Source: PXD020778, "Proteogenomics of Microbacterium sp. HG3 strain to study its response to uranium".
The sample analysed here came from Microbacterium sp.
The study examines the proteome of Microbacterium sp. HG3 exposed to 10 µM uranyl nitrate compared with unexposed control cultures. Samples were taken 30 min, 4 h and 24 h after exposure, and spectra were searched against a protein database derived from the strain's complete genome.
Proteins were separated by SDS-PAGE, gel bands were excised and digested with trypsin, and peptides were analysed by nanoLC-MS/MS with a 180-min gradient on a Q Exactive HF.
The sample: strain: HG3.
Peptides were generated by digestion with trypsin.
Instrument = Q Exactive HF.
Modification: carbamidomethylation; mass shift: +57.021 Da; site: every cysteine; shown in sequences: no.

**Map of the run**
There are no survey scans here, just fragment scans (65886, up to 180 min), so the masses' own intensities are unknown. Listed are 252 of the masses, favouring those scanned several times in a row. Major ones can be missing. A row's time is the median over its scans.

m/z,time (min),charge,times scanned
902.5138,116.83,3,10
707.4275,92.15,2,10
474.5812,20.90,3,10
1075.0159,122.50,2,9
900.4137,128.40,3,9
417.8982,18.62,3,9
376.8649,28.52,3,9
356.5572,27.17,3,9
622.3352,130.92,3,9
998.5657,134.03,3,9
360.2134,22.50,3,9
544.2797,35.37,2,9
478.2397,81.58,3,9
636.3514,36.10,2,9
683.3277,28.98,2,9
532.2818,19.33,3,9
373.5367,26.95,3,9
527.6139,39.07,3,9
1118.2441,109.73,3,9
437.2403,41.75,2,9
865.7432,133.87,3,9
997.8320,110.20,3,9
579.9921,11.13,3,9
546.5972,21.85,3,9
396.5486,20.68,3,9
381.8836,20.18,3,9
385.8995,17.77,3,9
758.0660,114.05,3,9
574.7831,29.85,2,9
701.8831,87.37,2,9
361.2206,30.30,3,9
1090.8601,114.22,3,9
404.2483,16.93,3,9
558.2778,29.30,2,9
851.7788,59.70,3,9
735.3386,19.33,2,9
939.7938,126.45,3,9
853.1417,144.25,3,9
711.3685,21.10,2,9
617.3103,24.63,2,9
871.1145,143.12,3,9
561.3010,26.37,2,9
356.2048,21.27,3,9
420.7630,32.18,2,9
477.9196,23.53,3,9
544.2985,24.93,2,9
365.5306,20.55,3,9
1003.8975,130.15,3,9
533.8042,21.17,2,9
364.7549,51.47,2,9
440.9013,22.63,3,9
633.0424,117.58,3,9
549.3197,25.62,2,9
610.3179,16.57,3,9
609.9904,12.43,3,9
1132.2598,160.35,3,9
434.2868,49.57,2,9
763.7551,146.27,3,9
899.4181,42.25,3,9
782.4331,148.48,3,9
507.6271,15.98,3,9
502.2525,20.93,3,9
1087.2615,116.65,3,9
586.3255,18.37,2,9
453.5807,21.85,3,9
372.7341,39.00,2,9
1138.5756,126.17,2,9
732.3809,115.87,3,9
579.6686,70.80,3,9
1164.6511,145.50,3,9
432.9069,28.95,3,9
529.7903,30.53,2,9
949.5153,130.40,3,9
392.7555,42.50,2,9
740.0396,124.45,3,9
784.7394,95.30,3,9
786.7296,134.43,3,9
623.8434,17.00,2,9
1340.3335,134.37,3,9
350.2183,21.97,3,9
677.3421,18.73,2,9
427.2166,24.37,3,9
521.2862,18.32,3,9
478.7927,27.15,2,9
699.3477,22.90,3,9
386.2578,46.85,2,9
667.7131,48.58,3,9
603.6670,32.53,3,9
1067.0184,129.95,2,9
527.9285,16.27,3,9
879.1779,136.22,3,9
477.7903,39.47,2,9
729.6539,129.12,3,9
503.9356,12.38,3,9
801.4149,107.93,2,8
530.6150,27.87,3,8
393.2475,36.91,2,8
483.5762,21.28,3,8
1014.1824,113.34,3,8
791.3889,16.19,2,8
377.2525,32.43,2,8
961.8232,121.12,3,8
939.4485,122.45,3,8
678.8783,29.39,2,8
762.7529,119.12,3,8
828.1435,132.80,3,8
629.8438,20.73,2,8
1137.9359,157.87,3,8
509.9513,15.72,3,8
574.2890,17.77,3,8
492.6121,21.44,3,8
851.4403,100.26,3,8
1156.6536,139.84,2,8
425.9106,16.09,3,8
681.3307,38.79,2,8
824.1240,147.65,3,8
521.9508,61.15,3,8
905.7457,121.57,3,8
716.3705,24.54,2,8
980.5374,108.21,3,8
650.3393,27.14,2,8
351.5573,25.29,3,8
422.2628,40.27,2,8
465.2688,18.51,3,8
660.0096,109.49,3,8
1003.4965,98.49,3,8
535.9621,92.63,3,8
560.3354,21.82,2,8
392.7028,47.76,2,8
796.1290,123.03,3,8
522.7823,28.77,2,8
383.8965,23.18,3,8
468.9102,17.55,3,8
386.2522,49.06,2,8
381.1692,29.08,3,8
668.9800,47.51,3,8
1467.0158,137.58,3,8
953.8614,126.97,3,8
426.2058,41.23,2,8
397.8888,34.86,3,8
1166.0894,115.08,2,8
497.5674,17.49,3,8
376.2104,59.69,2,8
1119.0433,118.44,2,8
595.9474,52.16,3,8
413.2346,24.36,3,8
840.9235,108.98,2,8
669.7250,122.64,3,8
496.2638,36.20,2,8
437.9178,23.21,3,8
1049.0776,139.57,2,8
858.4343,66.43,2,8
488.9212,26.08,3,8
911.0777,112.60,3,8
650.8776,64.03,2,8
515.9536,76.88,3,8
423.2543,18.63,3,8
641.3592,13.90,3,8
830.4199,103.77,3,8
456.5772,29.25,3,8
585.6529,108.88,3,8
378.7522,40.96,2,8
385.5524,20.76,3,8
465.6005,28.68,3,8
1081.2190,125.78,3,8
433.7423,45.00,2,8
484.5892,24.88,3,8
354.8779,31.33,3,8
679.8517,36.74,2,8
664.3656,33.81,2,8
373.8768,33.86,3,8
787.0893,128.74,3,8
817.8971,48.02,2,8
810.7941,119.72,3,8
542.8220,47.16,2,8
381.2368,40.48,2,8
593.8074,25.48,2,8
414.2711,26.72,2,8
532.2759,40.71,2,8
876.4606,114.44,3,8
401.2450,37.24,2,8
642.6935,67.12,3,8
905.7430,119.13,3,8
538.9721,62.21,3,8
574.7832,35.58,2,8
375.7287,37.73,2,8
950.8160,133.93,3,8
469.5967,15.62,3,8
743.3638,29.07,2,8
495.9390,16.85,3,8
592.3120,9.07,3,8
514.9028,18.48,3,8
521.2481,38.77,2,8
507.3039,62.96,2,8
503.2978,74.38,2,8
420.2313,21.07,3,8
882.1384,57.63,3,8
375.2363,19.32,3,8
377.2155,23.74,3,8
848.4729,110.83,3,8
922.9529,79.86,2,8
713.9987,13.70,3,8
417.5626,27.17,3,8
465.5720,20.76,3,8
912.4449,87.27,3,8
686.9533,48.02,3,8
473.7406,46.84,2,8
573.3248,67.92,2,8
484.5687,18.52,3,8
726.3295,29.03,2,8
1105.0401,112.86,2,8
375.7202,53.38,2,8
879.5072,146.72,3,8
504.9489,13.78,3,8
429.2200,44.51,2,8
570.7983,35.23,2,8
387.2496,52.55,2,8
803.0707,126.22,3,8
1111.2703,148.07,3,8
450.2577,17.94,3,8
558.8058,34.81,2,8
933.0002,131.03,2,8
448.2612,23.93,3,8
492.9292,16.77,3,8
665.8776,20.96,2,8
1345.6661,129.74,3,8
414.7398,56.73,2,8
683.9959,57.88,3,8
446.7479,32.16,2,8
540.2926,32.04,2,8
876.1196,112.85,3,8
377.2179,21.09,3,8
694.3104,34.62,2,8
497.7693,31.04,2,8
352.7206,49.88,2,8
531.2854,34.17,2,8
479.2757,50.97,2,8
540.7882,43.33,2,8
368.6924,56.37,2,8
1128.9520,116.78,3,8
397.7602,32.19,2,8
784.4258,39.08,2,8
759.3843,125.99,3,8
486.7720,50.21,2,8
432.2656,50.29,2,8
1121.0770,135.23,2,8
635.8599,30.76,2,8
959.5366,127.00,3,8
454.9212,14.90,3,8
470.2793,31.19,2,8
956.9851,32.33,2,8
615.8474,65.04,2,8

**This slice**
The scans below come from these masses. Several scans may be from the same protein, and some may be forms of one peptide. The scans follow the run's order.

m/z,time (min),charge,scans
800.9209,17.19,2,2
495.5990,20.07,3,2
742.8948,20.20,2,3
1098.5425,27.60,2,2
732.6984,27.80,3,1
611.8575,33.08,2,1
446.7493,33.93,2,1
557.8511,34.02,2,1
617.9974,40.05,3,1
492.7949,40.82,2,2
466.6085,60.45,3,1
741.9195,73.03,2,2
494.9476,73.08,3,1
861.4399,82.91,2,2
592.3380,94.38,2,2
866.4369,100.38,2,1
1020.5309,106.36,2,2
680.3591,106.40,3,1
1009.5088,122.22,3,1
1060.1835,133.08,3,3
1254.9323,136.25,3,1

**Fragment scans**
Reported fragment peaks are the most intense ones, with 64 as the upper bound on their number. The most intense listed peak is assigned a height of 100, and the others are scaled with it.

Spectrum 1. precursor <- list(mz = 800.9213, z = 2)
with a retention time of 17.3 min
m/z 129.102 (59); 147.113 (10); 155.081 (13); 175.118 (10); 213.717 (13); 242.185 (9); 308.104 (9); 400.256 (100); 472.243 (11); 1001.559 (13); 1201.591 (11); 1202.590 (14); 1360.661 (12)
Hits:
1. KLDDEGKQWTPGVK 75%
2. KLDEDGKQWTPGVK 15%
Identified fragments, taking the likeliest candidate: y1-H2O = 129.102, y1 = 147.113, internal-PG = 155.081, b2 = 242.185, y4 = 400.256, b4 = 472.243, b10 = 1201.591, b10 13C = 1202.590

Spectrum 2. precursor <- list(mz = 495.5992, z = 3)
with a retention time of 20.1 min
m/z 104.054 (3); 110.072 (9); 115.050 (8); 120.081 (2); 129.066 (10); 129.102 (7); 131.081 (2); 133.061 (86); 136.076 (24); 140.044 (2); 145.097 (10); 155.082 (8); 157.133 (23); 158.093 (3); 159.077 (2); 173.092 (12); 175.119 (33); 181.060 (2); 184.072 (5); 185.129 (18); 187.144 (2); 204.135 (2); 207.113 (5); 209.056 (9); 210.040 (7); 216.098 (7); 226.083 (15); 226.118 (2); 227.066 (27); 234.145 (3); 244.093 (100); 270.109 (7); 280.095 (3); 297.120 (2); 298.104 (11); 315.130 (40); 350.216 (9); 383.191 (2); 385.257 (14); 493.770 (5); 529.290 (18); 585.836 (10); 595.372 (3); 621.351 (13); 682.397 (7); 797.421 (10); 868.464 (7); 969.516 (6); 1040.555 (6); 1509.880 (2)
Hits:
1. DQAIATADSARPLR 99%
Identified fragments: internal-SA-CO = 131.081, internal-AT-CO = 145.097, internal-AT-H2O = 155.082, internal-AI-CO = 157.133, y1-NH3 = 158.093, internal-SA = 159.077, internal-AT = 173.092, y1 = 175.119, internal-AI = 185.129, a2 = 216.098, b2-H2O = 226.083, b2-NH3 = 227.066, b2 = 244.093, b3-H2O = 297.120, b3-NH3 = 298.104, b3 = 315.130, y6²⁺ = 350.216, y3 = 385.257, y9²⁺ = 493.770, y10²⁺ = 529.290, y11²⁺ = 585.836, y5-NH3 = 595.372, y12²⁺ = 621.351, y6-NH3 = 682.397, y7-NH3 = 797.421, y8-NH3 = 868.464, y9-NH3 = 969.516, y10-NH3 = 1040.555

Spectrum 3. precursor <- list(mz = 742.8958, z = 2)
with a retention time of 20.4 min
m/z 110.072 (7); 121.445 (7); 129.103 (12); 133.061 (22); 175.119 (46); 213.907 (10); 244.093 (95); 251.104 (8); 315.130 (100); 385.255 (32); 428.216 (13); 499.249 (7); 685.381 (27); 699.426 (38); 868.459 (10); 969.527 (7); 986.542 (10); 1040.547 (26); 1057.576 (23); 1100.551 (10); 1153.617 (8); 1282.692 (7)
The same neutral mass as scan 2, at another charge and at about the same time. Shared peaks include that scan's b2, b3, y1 and y3.
Hits:
1. DQAIATADSARPLR 99%
Identified fragments: y1 = 175.119, b2 = 244.093, b3 = 315.130, y3 = 385.255, b4 = 428.216, b5 = 499.249, y13²⁺ = 685.381, y6 = 699.426, y8-NH3 = 868.459, y9 = 986.542, y10-NH3 = 1040.547, y10 = 1057.576

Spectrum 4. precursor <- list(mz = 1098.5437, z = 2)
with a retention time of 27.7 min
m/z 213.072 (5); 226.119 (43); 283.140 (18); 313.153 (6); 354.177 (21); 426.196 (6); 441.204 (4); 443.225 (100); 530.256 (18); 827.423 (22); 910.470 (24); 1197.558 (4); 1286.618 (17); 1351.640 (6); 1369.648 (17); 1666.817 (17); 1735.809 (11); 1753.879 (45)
Hits:
1. AAKPQSPTEPSSTSPSLSPQGAA 60%
Identified fragments: internal-PQ = 226.119, internal-PQG = 283.140, internal-PQS = 313.153, internal-PQGA = 354.177, y5-NH3 = 426.196, y5 = 443.225, y6 = 530.256, y9 = 827.423, b9 = 910.470, y14 = 1286.618, b14-H2O = 1351.640, b14 = 1369.648, b17 = 1666.817, b18 = 1753.879

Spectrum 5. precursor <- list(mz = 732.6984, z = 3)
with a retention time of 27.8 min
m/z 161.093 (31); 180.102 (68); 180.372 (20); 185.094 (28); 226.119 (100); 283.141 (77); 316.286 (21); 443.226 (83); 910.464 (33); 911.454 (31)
Hits:
1. AAKPQSPTEPSSTSPSLSPQGAA 60%
Identified fragments: y2 = 161.093, internal-PQG = 283.141, y5 = 443.226, b9 = 910.464

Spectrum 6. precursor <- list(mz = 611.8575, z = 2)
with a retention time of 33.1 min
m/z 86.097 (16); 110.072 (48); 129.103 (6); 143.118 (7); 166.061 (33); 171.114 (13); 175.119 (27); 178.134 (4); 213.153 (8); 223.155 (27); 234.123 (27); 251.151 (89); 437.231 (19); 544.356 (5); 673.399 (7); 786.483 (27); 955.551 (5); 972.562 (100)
Hits:
1. LHWLEQLKR 99%
Identified fragments: immonium L/I = 86.097, immonium H = 110.072, y1 = 175.119, a2 = 223.155, b2 = 251.151, b3 = 437.231, y4 = 544.356, y5 = 673.399, y6 = 786.483, y7 = 972.562

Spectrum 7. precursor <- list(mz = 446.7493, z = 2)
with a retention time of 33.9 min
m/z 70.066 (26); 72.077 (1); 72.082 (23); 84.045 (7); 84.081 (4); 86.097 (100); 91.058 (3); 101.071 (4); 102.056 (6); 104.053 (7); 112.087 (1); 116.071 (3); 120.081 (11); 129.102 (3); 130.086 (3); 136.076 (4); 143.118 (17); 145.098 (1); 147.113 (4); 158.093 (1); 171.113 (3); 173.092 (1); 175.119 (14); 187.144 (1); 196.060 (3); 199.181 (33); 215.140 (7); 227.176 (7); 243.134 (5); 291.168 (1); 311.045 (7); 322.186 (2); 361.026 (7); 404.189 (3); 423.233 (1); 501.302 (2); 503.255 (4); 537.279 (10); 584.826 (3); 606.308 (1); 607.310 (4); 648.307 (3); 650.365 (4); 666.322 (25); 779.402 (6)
Hits:
1. LLENTFR 99%
Protein: Nucleotide sugar dehydrogenase (MTE01_29680, A0A4Y3QQR9, Microbacterium testaceum)
Identified fragments: immonium E-H2O = 84.045, immonium L/I = 86.097, immonium E = 102.056, immonium R-NH3 = 112.087, immonium F = 120.081, y1-NH3 = 158.093, y1 = 175.119, a2 = 199.181, internal-LE-CO = 215.140, b2 = 227.176, internal-LE = 243.134, y2 = 322.186, y3 = 423.233, y4 = 537.279, y5-H2O = 648.307, y5 = 666.322, y6 = 779.402

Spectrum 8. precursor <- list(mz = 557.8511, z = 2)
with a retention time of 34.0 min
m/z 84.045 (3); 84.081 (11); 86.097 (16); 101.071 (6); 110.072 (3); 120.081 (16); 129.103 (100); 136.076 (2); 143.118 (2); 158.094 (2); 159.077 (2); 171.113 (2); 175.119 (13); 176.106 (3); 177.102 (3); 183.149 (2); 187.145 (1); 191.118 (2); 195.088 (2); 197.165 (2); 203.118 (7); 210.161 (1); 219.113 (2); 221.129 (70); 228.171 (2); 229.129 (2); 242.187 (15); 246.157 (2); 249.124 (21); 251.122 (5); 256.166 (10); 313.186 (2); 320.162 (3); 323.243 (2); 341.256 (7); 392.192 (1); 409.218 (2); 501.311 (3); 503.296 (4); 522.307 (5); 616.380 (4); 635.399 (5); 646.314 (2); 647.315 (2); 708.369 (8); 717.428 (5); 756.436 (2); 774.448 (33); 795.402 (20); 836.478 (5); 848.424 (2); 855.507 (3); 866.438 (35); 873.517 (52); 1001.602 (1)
Hits:
1. IKVGTLTLNR 99%
Identified fragments: immonium K-NH3 = 84.081, immonium L/I = 86.097, y1-NH3 = 158.094, y1 = 175.119, b2 = 242.187, b3-H2O = 323.243, b3 = 341.256, y9²⁺ = 501.311, y4 = 503.296, y5 = 616.380, y6 = 717.428, y7-H2O = 756.436, y7 = 774.448, y8-H2O = 855.507, y8 = 873.517
Looks chimeric with: TFASGEIYAR, charge 2, m/z 557.78; its peaks: y2 = 246.157, b2 = 249.124, b3 = 320.162, y3 = 409.218, y4 = 522.307, y6 = 708.369, y7 = 795.402, y8 = 866.438

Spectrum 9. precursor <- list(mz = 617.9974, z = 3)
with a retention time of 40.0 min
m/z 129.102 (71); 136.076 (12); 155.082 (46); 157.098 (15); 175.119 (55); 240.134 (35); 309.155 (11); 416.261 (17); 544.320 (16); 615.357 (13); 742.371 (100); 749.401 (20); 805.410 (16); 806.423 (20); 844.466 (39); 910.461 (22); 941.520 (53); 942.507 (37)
Hits:
1. ERDLIDPAPGATAQGIAR with an M+1 precursor 90%
Identified fragments: internal-PG = 155.082, y1 = 175.119, y4 = 416.261, y5 = 544.320, y6 = 615.357, b6 = 742.371, y9 = 844.466, b8 = 910.461, y10 = 941.520

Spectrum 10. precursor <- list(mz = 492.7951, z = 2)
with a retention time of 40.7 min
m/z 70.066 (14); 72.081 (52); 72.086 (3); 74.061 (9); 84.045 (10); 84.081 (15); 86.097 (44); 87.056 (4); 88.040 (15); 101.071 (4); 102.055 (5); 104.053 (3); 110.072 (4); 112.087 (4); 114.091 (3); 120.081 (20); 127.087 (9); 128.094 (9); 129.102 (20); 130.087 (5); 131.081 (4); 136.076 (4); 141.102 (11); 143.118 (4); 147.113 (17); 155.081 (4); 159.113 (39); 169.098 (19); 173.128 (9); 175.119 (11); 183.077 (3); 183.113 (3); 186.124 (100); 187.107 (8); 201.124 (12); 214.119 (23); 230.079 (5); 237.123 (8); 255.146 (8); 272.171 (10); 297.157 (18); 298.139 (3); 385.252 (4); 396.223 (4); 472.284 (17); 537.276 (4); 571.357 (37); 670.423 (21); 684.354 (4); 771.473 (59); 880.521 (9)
Hits:
1. NVTVVSLPR 99%
Identified fragments: immonium P = 70.066, immonium V = 72.081, immonium T = 74.061, immonium L/I = 86.097, a1 = 87.056, immonium R-NH3 = 112.087, internal-VS-CO = 159.113, internal-VS-H2O = 169.098, internal-VT-CO = 173.128, y1 = 175.119, internal-VT-H2O = 183.113, a2 = 186.124, internal-VS = 187.107, internal-VT = 201.124, b2 = 214.119, y2-NH3 = 255.146, y2 = 272.171, b3-H2O = 297.157, b3-NH3 = 298.139, y3 = 385.252, b4-H2O = 396.223, y4 = 472.284, y5 = 571.357, y6 = 670.423, y7 = 771.473

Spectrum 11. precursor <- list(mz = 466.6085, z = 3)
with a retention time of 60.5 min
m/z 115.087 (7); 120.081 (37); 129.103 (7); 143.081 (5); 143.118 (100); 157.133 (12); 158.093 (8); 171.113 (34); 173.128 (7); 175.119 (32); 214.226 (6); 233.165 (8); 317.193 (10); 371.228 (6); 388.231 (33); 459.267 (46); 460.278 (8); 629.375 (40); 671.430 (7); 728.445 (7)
Hits:
1. GIISPTTVGIAAAAR 99%
Identified fragments: internal-AA-CO = 115.087, internal-AA = 143.081, a2 = 143.118, y1-NH3 = 158.093, b2 = 171.113, y1 = 175.119, y3 = 317.193, b4 = 371.228, y4 = 388.231, y5 = 459.267, y7 = 629.375, y8 = 728.445

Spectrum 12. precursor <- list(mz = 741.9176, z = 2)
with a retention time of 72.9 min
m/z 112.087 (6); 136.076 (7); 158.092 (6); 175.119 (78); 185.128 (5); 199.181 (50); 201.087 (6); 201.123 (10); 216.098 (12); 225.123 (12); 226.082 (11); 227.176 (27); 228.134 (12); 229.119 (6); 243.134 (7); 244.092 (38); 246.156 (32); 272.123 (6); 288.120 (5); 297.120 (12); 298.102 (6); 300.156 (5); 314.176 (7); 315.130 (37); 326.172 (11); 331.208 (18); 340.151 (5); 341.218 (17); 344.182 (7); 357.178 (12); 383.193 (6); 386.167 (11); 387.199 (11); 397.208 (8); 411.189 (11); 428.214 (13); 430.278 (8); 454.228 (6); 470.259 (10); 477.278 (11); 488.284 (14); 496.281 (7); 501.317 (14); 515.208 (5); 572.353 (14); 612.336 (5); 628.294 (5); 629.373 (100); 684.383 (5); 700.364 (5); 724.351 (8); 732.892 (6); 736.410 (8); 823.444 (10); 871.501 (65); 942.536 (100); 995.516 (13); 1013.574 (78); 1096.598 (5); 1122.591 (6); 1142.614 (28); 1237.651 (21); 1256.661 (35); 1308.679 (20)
Hits:
1. LLNEAAEIGAAVGVR 99%
Identified fragments: immonium R-NH3 = 112.087, y1-NH3 = 158.092, y1 = 175.119, a2 = 199.181, internal-EA = 201.087, internal-NE-CO = 216.098, internal-EI-H2O = 225.123, internal-NE-H2O = 226.082, b2 = 227.176, internal-LN = 228.134, internal-EI = 243.134, internal-NE = 244.092, internal-EAA = 272.123, internal-NEA-H2O = 297.120, internal-NEA = 315.130, y3 = 331.208, b3 = 341.218, internal-LNE = 357.178, internal-NEAA = 386.167, internal-LNEA = 428.214, y4 = 430.278, b4 = 470.259, y5 = 501.317, y6 = 572.353, b6 = 612.336, y7 = 629.373, b7-NH3 = 724.351, y9 = 871.501, y10 = 942.536, y11 = 1013.574, y12 = 1142.614, y13 = 1256.661
Looks chimeric with: DLADLVRPDLEAR, charge 2, m/z 741.90; its peaks: b2 = 229.119, y2 = 246.156, b3 = 300.156, y4 = 488.284, y6 = 700.364, b9 = 995.516, b11 = 1237.651, b12 = 1308.679

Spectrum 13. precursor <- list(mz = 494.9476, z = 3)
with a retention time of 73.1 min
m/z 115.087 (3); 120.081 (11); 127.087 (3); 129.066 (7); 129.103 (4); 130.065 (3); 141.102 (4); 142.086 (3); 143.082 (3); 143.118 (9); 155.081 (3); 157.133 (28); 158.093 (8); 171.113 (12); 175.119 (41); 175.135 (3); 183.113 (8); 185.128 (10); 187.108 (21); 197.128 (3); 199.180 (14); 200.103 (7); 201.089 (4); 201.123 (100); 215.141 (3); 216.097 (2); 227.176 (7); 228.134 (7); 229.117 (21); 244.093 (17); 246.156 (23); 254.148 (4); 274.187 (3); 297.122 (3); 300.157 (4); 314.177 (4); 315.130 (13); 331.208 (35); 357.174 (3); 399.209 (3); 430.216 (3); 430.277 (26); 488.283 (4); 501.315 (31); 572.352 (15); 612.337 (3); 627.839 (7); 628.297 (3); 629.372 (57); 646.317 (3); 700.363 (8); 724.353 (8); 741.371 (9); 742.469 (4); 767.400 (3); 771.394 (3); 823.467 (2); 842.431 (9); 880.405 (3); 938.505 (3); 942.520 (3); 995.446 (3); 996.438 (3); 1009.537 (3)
Same neutral mass as scan 12, at another charge and at about the same time. Shared peaks include that scan's b2, b6, y1, y3, y4, y5, y6 and y7.
Hits:
1. LLNEAAEIGAAVGVR 99%
Identified fragments: y1-NH3 = 158.093, y1 = 175.119, a2 = 199.180, internal-GAA = 200.103, b2 = 227.176, internal-AVG = 228.134, y2 = 274.187, internal-NEA-H2O = 297.122, internal-EIG = 300.157, internal-NEA = 315.130, y3 = 331.208, internal-LNE = 357.174, y4 = 430.277, y5 = 501.315, y6 = 572.352, b6 = 612.337, y7 = 629.372, b7-NH3 = 724.353, b7 = 741.371

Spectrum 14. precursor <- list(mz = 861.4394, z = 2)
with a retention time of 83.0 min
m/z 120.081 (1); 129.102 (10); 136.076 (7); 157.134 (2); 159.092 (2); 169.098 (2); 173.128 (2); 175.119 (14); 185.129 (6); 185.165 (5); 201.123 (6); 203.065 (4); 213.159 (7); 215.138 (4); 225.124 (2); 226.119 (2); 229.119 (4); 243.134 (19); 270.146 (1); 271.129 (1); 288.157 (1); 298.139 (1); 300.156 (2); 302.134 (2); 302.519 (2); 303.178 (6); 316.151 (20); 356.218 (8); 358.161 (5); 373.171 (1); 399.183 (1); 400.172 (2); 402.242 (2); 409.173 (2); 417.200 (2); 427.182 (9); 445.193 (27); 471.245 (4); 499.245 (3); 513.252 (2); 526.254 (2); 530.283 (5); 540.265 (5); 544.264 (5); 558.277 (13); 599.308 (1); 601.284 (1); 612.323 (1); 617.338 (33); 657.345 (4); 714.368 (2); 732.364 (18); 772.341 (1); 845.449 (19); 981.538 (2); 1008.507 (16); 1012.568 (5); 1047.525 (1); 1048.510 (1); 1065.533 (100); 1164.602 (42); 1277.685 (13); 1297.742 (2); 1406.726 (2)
Hits:
1. SDLELVGYIDGGTVGAR 99%
Identified fragments: immonium Y = 136.076, internal-TV-CO = 173.128, y1 = 175.119, internal-LV-CO = 185.165, internal-TV = 201.123, b2 = 203.065, internal-LV = 213.159, internal-LE-CO = 215.138, internal-LE-H2O = 225.124, internal-DL = 229.119, internal-LE = 243.134, a3 = 288.157, b3-H2O = 298.139, y3 = 303.178, b3 = 316.151, internal-LEL = 356.218, internal-DLE = 358.161, y4 = 402.242, a4 = 417.200, b4-H2O = 427.182, b4 = 445.193, internal-DLEL = 471.245, a5 = 530.283, b5-H2O = 540.265, b5 = 558.277, y7 = 617.338, b6 = 657.345, b7 = 714.368, y8 = 732.364, y9 = 845.449, y10 = 1008.507, y11-H2O = 1047.525, y11-NH3 = 1048.510, y11 = 1065.533, y12 = 1164.602, y13 = 1277.685, y14 = 1406.726

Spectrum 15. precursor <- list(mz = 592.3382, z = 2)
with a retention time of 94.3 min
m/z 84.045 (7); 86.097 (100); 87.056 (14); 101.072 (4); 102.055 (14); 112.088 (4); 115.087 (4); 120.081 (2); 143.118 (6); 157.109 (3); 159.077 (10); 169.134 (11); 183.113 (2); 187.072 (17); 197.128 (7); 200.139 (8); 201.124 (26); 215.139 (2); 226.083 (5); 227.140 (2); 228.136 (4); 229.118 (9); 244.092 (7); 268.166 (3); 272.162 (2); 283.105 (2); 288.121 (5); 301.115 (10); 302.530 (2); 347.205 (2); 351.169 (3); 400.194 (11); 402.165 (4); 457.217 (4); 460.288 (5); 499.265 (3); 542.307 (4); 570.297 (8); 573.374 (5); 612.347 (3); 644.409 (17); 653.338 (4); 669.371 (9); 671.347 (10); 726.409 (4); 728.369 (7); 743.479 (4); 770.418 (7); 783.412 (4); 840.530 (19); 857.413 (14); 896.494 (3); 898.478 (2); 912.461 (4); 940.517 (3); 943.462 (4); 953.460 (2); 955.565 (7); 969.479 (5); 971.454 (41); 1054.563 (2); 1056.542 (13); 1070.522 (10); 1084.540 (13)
Hits:
1. DLDPVAILTAR 99%
Identified fragments: immonium L/I = 86.097, immonium R-NH3 = 112.088, y1-H2O = 157.109, a2 = 201.124, b2 = 229.118, internal-PVA = 268.166, y3 = 347.205, y4 = 460.288, y5 = 573.374, y6 = 644.409, y7 = 743.479, y8 = 840.530, y9 = 955.565

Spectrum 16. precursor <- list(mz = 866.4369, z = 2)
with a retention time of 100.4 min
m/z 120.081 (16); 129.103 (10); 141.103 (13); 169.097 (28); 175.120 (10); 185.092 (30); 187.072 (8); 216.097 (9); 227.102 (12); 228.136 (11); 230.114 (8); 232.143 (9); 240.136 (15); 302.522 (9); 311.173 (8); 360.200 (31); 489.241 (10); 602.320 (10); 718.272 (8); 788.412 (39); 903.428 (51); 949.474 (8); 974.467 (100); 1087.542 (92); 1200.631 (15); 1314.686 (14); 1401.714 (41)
Hits:
1. TTQSNLLADWLEGAGR 99%
Identified fragments: y1 = 175.120, b2-H2O = 185.092, internal-AD = 187.072, internal-QS = 216.097, internal-NL = 228.136, internal-TQ = 230.114, y2 = 232.143, y4 = 360.200, y5 = 489.241, y6 = 602.320, y7 = 788.412, y8 = 903.428, y9 = 974.467, y10 = 1087.542, y11 = 1200.631, y12 = 1314.686, y13 = 1401.714

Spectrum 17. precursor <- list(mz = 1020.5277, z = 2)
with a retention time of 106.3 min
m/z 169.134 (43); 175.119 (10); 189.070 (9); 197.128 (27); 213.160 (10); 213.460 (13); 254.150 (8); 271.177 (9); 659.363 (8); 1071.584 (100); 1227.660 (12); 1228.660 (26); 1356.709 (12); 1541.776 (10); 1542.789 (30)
Hits:
1. MGLPVGQ[Deamidated]EGVPAIMWLNAR 55%
2. MGLPVGQEGVPAIMWLNAR with an M+1 precursor 35%
Identified fragments, taking the likeliest candidate: internal-PV-CO = 169.134, y1 = 175.119, b2 = 189.070, internal-PV = 197.128, internal-PVG = 254.150, y5 = 659.363, y9 = 1071.584, y11 = 1227.660, y12 = 1356.709, y14 = 1542.789

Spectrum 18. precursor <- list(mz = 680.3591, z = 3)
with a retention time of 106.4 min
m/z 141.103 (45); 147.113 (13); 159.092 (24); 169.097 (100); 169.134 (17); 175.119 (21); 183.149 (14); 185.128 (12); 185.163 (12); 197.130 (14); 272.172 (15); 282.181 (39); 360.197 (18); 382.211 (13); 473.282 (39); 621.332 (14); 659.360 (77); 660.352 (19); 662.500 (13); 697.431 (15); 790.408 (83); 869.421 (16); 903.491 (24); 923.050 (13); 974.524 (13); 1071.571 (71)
Hits:
1. MGLPVGQEGVPAIMWLNAR 99%
Identified fragments: internal-PA-CO = 141.103, immonium W = 159.092, internal-PA = 169.097, internal-PV-CO = 169.134, y1 = 175.119, internal-AI = 185.128, internal-PV = 197.130, internal-PAI = 282.181, y3 = 360.197, internal-PVGQ = 382.211, y4 = 473.282, y5 = 659.360, y6 = 790.408, b9 = 869.421, y7 = 903.491, y8 = 974.524, y9 = 1071.571

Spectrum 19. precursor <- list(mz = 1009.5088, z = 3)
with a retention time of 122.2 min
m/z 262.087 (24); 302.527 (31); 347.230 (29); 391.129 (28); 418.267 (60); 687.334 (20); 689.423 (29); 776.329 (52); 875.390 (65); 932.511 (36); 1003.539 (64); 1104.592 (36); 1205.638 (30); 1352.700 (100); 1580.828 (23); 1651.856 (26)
Hits:
1. M[Oxidation]NETAAAAVAGTATVADIFTTAQDTAVASLK 90%
Identified fragments: b2 = 262.087, y3 = 347.230, b3 = 391.129, y4 = 418.267, y7 = 689.423, b8 = 776.329, b9 = 875.390, y9 = 932.511, y10 = 1003.539, y11 = 1104.592, y12 = 1205.638, y13 = 1352.700, y15 = 1580.828, y16 = 1651.856

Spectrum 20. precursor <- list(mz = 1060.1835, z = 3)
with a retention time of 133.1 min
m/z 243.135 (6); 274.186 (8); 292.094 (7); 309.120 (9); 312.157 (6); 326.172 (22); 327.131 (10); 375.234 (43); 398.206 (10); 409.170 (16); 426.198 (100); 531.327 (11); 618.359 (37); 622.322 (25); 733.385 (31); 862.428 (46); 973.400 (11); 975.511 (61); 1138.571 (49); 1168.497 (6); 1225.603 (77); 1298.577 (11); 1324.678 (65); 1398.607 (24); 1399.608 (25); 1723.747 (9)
Hits:
1. NPDVPVTENDSTELETIVSYIEDSGVTVR 99%
Identified fragments: internal-EL = 243.135, y2 = 274.186, b3-H2O = 309.120, internal-PDV = 312.157, b3 = 327.131, y3 = 375.234, a4 = 398.206, b4-NH3 = 409.170, b4 = 426.198, y5 = 531.327, y6 = 618.359, b6 = 622.322, y7 = 733.385, y8 = 862.428, y9 = 975.511, y10 = 1138.571, b11 = 1168.497, y11 = 1225.603, y12 = 1324.678, b13 = 1398.607, b13 13C = 1399.608, b16-H2O = 1723.747

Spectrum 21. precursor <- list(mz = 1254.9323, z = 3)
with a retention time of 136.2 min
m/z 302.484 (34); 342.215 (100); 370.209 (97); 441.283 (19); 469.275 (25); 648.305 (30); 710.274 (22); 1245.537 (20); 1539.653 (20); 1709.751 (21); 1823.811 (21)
Hits:
1. AANIVFDDAPIDQAVEGIVNGIFFNQGHVCCAGSR with an M+1 precursor 55%
Identified fragments: a4 = 342.215, b4 = 370.209, a5 = 441.283, b5 = 469.275, y6 = 710.274, y11 = 1245.537, y13 = 1539.653, y15 = 1709.751, y16 = 1823.811

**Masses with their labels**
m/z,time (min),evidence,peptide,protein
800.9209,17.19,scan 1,KLDDEGKQWTPGVK (uncertain),-
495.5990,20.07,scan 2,DQAIATADSARPLR,-
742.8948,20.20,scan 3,DQAIATADSARPLR,-
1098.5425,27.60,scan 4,AAKPQSPTEPSSTSPSLSPQGAA (uncertain),-
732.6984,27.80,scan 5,AAKPQSPTEPSSTSPSLSPQGAA (uncertain),-
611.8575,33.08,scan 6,LHWLEQLKR,-
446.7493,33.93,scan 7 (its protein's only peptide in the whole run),LLENTFR,Nucleotide sugar dehydrogenase (A0A4Y3QQR9) (rests on one peptide)
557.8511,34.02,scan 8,IKVGTLTLNR,-
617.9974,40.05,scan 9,ERDLIDPAPGATAQGIAR with an M+1 precursor,-
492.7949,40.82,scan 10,NVTVVSLPR,-
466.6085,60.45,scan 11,GIISPTTVGIAAAAR,-
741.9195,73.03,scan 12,LLNEAAEIGAAVGVR,-
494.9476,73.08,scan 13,LLNEAAEIGAAVGVR,-
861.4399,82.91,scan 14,SDLELVGYIDGGTVGAR,-
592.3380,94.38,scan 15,DLDPVAILTAR,-
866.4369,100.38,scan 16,TTQSNLLADWLEGAGR,-
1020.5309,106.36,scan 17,MGLPVGQ[Deamidated]EGVPAIMWLNAR (uncertain),-
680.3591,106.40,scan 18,MGLPVGQEGVPAIMWLNAR,-
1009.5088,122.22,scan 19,M[Oxidation]NETAAAAVAGTATVADIFTTAQDTAVASLK,-
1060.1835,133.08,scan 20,NPDVPVTENDSTELETIVSYIEDSGVTVR,-
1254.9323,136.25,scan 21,AANIVFDDAPIDQAVEGIVNGIFFNQGHVCCAGSR with an M+1 precursor (uncertain),-